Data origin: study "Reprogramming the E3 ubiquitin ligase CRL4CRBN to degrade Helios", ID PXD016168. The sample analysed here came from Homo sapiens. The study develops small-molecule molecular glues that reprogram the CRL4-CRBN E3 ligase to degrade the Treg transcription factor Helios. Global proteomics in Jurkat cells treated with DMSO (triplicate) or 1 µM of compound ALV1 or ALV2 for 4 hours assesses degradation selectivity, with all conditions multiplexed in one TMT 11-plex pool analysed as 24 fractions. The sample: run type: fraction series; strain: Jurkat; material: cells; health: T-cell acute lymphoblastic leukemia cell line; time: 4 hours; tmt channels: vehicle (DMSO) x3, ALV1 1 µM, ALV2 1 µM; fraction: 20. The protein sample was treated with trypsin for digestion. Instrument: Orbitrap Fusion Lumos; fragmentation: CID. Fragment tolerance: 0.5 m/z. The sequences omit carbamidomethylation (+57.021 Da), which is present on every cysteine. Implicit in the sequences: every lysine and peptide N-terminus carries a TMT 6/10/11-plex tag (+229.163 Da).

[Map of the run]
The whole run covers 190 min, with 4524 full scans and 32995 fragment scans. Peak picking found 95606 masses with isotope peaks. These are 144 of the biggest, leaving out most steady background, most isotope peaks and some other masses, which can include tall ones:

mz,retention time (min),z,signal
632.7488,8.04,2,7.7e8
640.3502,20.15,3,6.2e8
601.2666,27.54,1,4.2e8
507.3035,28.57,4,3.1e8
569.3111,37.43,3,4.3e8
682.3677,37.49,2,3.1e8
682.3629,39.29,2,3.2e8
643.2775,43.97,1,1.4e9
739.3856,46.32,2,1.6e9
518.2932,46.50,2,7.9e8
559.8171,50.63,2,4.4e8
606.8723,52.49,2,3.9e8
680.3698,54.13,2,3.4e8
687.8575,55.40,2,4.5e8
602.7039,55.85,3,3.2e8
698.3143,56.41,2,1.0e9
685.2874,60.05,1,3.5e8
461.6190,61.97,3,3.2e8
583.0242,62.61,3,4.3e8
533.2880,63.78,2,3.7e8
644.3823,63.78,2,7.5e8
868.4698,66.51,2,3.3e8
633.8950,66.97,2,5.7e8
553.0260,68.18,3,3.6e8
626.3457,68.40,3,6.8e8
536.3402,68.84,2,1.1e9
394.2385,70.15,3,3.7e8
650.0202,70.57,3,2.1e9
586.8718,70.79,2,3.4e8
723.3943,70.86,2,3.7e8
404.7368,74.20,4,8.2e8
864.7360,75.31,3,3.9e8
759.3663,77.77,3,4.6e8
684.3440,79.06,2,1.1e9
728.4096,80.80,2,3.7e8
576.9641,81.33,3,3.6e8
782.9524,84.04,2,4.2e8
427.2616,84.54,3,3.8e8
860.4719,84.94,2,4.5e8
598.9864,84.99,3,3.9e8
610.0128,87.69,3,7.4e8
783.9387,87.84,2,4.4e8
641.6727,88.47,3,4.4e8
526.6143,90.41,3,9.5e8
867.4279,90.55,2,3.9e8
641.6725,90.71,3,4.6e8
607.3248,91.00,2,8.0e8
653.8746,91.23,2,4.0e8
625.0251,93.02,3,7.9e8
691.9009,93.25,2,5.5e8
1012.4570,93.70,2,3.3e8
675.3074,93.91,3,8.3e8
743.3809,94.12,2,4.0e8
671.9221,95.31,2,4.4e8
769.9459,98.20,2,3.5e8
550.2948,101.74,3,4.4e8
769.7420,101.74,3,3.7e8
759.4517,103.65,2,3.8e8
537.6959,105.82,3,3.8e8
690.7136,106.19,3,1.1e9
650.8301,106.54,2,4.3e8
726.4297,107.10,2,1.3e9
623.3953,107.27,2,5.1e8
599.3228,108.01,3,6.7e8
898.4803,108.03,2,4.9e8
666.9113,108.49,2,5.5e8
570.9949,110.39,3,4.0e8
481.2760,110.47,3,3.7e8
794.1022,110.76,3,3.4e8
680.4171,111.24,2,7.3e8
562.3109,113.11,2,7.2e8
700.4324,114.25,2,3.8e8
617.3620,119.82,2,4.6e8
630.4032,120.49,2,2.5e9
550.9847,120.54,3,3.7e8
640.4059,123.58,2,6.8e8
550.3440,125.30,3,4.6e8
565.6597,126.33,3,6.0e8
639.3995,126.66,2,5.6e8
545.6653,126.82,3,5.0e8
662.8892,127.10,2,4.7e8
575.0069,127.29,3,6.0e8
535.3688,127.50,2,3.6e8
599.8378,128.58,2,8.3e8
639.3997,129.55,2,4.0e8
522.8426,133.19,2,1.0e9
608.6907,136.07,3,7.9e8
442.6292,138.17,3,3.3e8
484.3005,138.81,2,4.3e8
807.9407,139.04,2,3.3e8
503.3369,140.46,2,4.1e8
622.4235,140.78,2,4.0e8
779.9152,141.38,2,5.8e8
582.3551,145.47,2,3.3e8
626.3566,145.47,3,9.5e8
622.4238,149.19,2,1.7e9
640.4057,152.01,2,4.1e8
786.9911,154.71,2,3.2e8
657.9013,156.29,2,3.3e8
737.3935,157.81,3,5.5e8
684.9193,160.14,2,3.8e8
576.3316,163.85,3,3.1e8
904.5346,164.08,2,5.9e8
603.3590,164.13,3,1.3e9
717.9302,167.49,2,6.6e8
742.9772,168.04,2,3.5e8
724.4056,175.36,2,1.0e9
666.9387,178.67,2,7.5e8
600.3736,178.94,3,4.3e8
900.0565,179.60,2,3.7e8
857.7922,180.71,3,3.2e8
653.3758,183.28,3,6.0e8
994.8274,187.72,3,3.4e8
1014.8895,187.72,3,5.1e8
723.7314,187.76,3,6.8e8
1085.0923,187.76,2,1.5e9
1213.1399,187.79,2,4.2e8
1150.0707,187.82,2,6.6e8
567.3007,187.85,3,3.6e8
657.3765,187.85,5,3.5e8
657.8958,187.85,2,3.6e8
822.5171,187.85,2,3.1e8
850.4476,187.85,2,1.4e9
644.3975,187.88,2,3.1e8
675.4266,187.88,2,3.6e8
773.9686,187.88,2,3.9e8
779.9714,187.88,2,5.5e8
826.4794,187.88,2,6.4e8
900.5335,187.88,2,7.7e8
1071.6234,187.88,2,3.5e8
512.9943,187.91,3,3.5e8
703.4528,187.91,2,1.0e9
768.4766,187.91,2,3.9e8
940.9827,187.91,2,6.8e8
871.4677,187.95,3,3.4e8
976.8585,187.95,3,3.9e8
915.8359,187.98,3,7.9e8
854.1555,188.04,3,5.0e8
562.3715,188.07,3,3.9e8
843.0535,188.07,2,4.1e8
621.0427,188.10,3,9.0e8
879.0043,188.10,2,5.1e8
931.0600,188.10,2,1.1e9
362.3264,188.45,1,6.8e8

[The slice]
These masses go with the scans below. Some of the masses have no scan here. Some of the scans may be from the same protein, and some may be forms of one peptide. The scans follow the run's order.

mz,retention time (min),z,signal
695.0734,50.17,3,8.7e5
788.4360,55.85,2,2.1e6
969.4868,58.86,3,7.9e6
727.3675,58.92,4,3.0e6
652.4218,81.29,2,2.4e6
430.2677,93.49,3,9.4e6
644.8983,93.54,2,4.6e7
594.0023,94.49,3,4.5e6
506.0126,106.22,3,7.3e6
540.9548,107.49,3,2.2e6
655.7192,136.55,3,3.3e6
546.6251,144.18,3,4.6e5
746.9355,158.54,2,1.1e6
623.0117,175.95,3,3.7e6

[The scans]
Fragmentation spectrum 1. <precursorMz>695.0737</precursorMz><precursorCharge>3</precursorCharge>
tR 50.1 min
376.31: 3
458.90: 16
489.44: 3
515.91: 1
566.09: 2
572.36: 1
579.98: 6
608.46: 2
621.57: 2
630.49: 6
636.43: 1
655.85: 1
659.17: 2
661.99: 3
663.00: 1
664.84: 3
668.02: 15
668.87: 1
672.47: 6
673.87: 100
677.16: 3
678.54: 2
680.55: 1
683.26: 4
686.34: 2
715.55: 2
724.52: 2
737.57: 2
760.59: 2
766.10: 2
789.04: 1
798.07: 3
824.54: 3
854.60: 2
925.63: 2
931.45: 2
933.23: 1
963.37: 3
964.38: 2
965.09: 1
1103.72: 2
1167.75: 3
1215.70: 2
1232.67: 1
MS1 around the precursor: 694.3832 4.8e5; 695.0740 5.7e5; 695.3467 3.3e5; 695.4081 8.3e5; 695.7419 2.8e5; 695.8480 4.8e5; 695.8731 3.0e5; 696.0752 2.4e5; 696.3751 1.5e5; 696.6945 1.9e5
Putative peptide: KLTDNQTSTM[Oxidation]IK
Match probability: 99%
Alternatives: none found
Fragment assignments:
y1 376.31
b4²⁺ 458.90
y2 489.44
b6²⁺ 579.98
b7²⁺ 630.49
b8²⁺ 673.87
b9²⁺ 724.52
b10²⁺ 798.07
y5 824.54
y6 925.63
y8 1167.75

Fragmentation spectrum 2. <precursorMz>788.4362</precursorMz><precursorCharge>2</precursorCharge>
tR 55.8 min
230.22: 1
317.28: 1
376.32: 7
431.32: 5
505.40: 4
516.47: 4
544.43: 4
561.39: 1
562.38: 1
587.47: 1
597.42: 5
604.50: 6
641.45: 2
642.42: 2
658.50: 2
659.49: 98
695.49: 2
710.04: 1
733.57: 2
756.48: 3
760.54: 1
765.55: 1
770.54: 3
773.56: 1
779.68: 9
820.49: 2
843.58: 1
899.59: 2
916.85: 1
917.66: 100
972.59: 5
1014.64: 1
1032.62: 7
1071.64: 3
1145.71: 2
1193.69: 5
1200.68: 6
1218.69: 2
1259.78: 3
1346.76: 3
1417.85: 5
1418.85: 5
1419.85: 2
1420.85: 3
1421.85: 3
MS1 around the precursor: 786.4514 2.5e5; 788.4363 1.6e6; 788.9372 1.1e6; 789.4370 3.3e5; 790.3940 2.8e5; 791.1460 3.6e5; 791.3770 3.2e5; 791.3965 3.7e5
Putative peptide: SNLDPSEVEK
Match probability: 99%
Alternatives: none found
Fragment assignments:
b1 317.28
y1 376.32
b2 431.32
y2 505.40
a3 516.47
b3 544.43
y3 604.50
b4-H2O 641.45
b4-NH3 642.42
b4 659.49
y4 733.57
b5 756.48
parent-H2O²⁺ 779.68
b6 843.58
y6-H2O 899.59
y6 917.66
b7 972.59
y7-H2O 1014.64
y7 1032.62
b8 1071.64
y8 1145.71
b9 1200.68
y9 1259.78

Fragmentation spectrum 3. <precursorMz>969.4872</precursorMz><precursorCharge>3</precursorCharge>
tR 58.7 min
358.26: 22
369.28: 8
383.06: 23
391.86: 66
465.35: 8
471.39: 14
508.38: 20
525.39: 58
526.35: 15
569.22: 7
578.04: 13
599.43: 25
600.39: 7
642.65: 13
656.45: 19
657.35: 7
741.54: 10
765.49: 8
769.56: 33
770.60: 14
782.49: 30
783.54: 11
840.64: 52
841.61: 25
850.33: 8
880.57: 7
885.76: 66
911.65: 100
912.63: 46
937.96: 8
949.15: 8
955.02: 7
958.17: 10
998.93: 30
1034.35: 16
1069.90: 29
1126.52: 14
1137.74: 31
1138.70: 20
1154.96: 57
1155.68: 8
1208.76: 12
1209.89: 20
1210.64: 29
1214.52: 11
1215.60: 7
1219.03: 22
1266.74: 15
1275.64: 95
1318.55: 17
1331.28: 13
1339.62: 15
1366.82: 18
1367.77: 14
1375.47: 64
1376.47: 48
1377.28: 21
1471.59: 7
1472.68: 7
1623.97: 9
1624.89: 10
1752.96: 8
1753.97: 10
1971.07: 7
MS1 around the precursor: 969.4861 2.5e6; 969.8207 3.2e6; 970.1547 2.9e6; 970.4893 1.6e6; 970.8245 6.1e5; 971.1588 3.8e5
Putative peptide: QLQGLAAPEAGTQEEQEDQEPRPR
Match probability: 99%
Alternatives: none found
Fragment assignments:
b1 358.26
y6²⁺ 391.86
b2 471.39
y4-NH3 508.38
y4 525.39
y4 M+1 526.35
y9²⁺ 578.04
b3 599.43
b3 M+1 600.39
y10²⁺ 642.65
b4 656.45
b4 M+1 657.35
a5 741.54
y6-NH3 765.49
b5 769.56
b5 M+1 770.60
y6 782.49
y6 M+1 783.54
b6 840.64
b6 M+1 841.61
y7-NH3 880.57
y15²⁺ 885.76
b7 911.65
b7 M+1 912.63
y17²⁺ 998.93
y18²⁺ 1034.35
y19²⁺ 1069.90
y20²⁺ 1126.52
b9 1137.74
b9 M+1 1138.70
y21²⁺ 1154.96
b10 1208.76
y22-H2O²⁺ 1209.89
y22²⁺ 1219.03
b22²⁺ 1318.55
b12 or b23²⁺ 1366.82
b14 1623.97
b15 1752.96
b15 M+1 1753.97

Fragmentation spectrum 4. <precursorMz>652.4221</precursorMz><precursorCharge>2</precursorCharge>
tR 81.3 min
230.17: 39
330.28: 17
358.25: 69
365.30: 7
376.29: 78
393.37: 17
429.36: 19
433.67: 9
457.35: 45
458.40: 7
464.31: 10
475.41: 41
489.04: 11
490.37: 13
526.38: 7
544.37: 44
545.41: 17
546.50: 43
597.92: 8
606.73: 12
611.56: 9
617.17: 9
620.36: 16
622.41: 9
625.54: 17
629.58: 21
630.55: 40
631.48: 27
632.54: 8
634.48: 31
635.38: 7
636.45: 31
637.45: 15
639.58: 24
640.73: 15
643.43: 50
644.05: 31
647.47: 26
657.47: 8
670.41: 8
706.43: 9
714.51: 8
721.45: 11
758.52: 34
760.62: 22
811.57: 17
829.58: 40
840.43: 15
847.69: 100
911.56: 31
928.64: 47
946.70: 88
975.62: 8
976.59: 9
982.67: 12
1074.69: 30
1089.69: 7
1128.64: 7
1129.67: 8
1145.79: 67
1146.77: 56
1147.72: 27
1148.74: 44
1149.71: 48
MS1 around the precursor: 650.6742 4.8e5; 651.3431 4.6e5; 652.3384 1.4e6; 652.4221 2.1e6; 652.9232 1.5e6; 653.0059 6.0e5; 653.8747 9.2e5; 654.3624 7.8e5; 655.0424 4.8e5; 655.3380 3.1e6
Putative peptide: QVSLTAVK
Match probability: 99%
Alternatives: none found
Fragment assignments:
a1 330.28
b1 358.25
y1 376.29
a2 429.36
b2 457.35
y2 475.41
b3-H2O 526.38
b3 544.37
b3 M+1 545.41
y3 546.50
parent-H2O²⁺ 643.43
y4 647.47
b4 657.47
b5 758.52
y5 760.62
b6-H2O 811.57
b6 829.58
y6 847.69
b7-NH3 911.56
b7 928.64
y7 946.70

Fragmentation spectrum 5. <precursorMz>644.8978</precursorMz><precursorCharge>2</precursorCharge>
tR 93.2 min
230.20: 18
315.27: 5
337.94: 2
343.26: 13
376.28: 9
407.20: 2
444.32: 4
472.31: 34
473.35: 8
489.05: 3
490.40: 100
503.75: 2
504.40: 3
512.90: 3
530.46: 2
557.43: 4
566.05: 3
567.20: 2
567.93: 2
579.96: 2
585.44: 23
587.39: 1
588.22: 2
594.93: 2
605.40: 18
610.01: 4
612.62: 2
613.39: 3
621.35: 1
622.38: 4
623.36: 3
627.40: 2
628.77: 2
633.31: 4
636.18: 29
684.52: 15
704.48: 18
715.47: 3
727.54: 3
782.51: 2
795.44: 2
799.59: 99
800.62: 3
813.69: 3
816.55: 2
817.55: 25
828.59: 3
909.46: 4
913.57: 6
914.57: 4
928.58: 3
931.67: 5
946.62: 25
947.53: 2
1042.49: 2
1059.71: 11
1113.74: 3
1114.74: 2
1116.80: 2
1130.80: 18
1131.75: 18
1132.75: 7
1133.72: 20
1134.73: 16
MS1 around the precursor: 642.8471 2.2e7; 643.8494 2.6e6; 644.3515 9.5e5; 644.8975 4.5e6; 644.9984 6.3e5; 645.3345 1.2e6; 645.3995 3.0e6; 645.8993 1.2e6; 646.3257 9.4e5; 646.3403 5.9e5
Putative peptide: LELVDNK
Match probability: 99%
Alternatives: none found
Fragment assignments:
a1 315.27
b1 343.26
y1 376.28
a2 444.32
b2 472.31
y2 490.40
a3 557.43
b3 585.44
y3 605.40
parent-H2O²⁺ 636.18
b4 684.52
y4 704.48
b5 799.59
y5 817.55
b6 913.57
b6 M+1 914.57
y6-H2O 928.58
y6 946.62
y6 M+1 947.53

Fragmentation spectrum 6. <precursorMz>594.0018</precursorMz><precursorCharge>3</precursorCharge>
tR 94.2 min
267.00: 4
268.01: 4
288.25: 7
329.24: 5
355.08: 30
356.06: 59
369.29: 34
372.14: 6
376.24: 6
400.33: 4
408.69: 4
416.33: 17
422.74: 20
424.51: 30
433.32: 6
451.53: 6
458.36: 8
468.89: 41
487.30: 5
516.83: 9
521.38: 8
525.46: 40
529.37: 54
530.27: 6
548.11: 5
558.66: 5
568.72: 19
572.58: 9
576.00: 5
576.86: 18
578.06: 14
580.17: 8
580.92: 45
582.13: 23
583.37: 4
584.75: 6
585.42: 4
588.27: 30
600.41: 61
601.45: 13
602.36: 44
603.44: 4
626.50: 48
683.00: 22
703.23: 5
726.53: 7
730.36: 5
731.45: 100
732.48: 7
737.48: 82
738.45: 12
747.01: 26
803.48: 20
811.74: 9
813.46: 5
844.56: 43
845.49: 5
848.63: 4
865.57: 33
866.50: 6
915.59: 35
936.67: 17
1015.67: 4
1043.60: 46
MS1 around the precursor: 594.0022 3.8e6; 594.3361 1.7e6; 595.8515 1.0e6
Putative peptide: VASDEIAQHALQLR
Match probability: 99%
Alternatives: none found
Fragment assignments:
y2 288.25
b1 329.24
y6²⁺ 369.29
b2 400.33
y3 416.33
b6²⁺ 422.74
y7²⁺ 433.32
b7²⁺ 458.36
y8²⁺ 468.89
b3 487.30
y9²⁺ 525.46
y4 529.37
y4 M+1 530.27
parent-H2O³⁺ 588.27
y5 600.41
y5 M+1 601.45
b4 602.36
b4 M+1 603.44
b10²⁺ 626.50
b11²⁺ 683.00
y13²⁺ 726.53
b5 731.45
b5 M+1 732.48
y6 737.48
y6 M+1 738.45
b12²⁺ 747.01
b13²⁺ 803.48
b6 844.56
b6 M+1 845.49
y7 865.57
y7 M+1 866.50
b7 915.59
y8 936.67
b8 1043.60

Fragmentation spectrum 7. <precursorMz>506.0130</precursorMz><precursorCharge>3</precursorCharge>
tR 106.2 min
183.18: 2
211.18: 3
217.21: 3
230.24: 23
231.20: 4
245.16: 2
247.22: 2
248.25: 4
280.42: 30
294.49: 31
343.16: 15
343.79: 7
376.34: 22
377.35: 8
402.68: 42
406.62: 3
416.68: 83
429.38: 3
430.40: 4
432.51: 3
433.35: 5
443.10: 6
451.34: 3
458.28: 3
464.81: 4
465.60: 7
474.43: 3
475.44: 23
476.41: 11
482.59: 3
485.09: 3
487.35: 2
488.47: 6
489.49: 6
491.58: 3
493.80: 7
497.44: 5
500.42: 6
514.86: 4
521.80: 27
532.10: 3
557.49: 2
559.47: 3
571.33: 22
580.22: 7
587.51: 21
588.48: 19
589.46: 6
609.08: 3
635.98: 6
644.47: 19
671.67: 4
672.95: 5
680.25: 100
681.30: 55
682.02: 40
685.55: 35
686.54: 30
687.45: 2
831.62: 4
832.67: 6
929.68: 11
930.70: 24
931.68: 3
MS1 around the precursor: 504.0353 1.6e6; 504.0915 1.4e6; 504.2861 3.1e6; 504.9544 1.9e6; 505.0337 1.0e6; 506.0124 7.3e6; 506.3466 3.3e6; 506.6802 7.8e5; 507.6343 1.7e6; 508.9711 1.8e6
Putative peptide: KPFPLVK
Match probability: 98%
Alternatives: none found
Fragment assignments:
b1²⁺ 294.49
y4²⁺ or b2²⁺ 343.16
y1 376.34
y5²⁺ or b3²⁺ 416.68
y2 475.44
b5²⁺ 521.80
a1 559.47
b6²⁺ or y3-NH3 571.33
b1 587.51
y3 588.48
y3 M+1 589.46
y4 685.55
b3 831.62
y5 832.67
y6 929.68

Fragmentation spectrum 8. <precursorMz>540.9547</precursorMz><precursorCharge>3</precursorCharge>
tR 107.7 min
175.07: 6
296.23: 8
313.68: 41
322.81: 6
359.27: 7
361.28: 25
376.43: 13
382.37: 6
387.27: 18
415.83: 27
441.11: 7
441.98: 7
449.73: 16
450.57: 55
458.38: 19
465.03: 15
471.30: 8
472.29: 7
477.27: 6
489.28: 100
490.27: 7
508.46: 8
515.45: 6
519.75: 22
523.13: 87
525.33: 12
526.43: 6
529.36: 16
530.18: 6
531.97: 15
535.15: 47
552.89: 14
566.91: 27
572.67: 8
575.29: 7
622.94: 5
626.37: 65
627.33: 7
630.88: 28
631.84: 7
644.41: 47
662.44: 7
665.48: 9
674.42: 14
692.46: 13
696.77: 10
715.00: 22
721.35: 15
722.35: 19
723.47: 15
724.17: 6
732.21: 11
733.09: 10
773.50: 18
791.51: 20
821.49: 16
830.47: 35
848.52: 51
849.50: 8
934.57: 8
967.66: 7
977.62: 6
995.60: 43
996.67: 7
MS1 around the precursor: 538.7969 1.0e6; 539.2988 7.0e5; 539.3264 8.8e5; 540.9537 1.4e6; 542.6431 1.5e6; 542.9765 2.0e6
Putative peptide: EVWFGFHQSVR
Match probability: 99%
Alternatives: none found
Fragment assignments:
y1 175.07
y5²⁺ 313.68
b1 359.27
y3 361.28
y6²⁺ 387.27
y7²⁺ or b5-H2O²⁺ 415.83
b2 458.38
y4-H2O 471.30
y4 or y8²⁺ 489.28
parent-H2O³⁺ 535.15
b7²⁺ 566.91
y5 626.37
y5 M+1 627.33
b8²⁺ 630.88
b3 644.41
b9-H2O²⁺ 665.48
b9²⁺ 674.42
b10-H2O²⁺ 715.00
b10²⁺ 724.17
y6 773.50
b4 791.51
y7 830.47
b5 848.52
b5 M+1 849.50
b6 995.60
b6 M+1 996.67

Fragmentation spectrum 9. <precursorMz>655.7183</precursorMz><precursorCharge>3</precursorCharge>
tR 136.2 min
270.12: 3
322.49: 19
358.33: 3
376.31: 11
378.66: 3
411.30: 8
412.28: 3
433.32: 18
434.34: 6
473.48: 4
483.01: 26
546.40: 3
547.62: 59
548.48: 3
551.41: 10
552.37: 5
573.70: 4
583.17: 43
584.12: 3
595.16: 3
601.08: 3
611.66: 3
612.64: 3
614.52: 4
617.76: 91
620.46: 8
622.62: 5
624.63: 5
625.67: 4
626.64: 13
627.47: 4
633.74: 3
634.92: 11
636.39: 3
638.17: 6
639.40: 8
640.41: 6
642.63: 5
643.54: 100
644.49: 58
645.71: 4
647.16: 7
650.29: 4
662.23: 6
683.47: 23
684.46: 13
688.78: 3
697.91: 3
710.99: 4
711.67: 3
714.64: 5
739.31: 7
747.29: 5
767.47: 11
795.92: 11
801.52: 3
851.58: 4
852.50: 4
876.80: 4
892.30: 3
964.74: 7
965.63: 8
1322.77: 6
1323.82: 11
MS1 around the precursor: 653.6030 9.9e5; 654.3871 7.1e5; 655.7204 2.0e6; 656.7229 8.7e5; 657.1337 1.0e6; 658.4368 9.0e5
Putative peptide: QPEVPALEASAPLGK
Match probability: 99%
Alternatives: none found
Fragment assignments:
y4²⁺ 322.49
y1 376.31
y2 433.32
y2 M+1 434.34
b7²⁺ 483.01
y3 546.40
b8²⁺ 547.62
b9²⁺ 583.17
b10-H2O²⁺ 617.76
b10²⁺ 626.64
y4 643.54
b4 683.47
b4 M+1 684.46
y5 714.64
y6 801.52
b6 851.58
b7 964.74
b11 1322.77

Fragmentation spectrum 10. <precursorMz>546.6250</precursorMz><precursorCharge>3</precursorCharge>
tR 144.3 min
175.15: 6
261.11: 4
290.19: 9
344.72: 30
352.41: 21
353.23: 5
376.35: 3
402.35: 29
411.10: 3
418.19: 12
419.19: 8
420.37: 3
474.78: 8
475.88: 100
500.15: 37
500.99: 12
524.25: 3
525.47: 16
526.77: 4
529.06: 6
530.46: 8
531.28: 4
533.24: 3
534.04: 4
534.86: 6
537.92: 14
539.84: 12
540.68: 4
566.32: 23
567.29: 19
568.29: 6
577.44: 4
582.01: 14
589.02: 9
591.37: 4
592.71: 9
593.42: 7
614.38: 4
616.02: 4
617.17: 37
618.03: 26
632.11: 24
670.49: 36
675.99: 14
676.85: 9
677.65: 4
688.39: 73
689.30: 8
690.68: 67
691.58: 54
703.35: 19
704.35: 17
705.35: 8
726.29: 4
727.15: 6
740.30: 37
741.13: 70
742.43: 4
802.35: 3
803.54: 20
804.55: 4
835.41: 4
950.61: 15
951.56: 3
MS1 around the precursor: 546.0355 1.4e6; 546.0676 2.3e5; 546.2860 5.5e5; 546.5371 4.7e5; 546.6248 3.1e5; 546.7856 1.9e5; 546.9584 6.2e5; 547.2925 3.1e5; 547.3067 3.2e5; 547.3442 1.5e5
Putative peptide: unknown

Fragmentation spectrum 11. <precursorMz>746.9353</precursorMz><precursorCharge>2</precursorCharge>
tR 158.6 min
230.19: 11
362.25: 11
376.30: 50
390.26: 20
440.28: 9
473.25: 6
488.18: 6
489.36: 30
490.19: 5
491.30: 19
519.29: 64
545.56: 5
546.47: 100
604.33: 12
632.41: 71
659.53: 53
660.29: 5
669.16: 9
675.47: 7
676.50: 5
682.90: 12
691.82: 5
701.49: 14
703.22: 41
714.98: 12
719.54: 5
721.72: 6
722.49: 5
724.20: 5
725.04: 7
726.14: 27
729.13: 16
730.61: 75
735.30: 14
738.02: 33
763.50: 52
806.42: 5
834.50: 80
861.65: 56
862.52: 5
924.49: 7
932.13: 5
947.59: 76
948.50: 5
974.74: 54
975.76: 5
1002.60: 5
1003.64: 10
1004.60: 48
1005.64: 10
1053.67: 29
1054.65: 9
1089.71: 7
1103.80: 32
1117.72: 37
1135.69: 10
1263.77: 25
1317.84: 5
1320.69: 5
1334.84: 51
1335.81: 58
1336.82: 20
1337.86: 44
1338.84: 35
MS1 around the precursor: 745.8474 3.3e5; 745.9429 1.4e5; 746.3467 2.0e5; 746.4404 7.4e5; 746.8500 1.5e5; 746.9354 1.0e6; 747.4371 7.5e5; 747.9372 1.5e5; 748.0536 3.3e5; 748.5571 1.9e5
Putative peptide: CELMALGLK
Match probability: 99%
Alternatives: none found
Fragment assignments:
a1 362.25
y1 376.30
b1 390.26
y7²⁺ 488.18
y2 489.36
y2 M+1 490.19
a2 491.30
b2 519.29
y3 546.47
a3 604.33
b3 632.41
y4 659.53
y5 730.61
parent-H2O²⁺ 738.02
b4 763.50
a5 806.42
b5 834.50
y6 861.65
y6 M+1 862.52
b6 947.59
b6 M+1 948.50
y7 974.74
y7 M+1 975.76
b7 1004.60
b7 M+1 1005.64
a8 1089.71
y8 1103.80
b8 1117.72

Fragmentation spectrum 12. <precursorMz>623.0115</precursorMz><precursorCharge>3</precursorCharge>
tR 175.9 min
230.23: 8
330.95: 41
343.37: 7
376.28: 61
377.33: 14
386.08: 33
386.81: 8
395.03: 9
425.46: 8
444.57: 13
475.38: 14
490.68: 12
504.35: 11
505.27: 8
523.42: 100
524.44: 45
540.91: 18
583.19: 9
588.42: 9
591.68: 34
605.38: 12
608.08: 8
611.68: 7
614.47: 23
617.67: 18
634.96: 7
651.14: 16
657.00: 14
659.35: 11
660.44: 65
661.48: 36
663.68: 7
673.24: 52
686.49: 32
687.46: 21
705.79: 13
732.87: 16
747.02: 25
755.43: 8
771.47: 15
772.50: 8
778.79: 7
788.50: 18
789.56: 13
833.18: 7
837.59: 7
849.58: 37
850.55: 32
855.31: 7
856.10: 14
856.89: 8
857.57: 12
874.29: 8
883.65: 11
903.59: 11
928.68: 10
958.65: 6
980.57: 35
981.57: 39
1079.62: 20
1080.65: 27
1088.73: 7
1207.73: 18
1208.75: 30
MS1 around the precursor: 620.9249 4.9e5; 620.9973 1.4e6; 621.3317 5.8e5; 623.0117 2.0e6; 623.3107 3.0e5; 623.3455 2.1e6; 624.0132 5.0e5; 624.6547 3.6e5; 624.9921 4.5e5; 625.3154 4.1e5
Putative peptide: EVVEYMVQHFK
Match probability: 99%
Alternatives: none found
Fragment assignments:
y3²⁺ 330.95
y1 376.28
y1 M+1 377.33
y4²⁺ or y7³⁺ 395.03
b5²⁺ 425.46
y5²⁺ 444.57
b6²⁺ 490.68
y2 523.42
y2 M+1 524.44
y7²⁺ 591.68
y3 660.44
y3 M+1 661.48
b9²⁺ 673.24
b4 686.49
y9²⁺ 705.79
y4-NH3 771.47
y4-NH3 M+1 772.50
y4 788.50
b5 849.58
b6 980.57
b7 1079.62
b8 1207.73

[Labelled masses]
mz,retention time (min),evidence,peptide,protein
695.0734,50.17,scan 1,KLTDNQTSTM[Oxidation]IK,AGO1 (or a close relative)
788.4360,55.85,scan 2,SNLDPSEVEK,VARS1
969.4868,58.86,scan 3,QLQGLAAPEAGTQEEQEDQEPRPR,ENGASE
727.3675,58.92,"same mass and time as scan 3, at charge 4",QLQGLAAPEAGTQEEQEDQEPRPR,ENGASE
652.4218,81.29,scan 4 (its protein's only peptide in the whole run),QVSLTAVK,CCNF (rests on one peptide)
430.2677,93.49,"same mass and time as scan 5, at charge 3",LELVDNK,PRP4K
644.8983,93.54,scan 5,LELVDNK,PRP4K
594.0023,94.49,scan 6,VASDEIAQHALQLR,CLPB
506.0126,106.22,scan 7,KPFPLVK,BAZ1B
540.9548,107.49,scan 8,EVWFGFHQSVR,AGO1 (or a close relative)
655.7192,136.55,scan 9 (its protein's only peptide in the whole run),QPEVPALEASAPLGK,KIAA1191 (rests on one peptide)
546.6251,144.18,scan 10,unknown,-
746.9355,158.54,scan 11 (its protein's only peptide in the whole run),CELMALGLK,SDE2 (rests on one peptide)
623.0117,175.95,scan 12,EVVEYMVQHFK,AGO1

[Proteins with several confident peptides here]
- Scans 1, 8 and 12: 3 peptides of Protein argonaute-1 (AGO1, Q9UL18). These scans cover residues 71-81, 195-205 and 353-364 of its 857 residues. 2 of the peptides could also come from a close relative.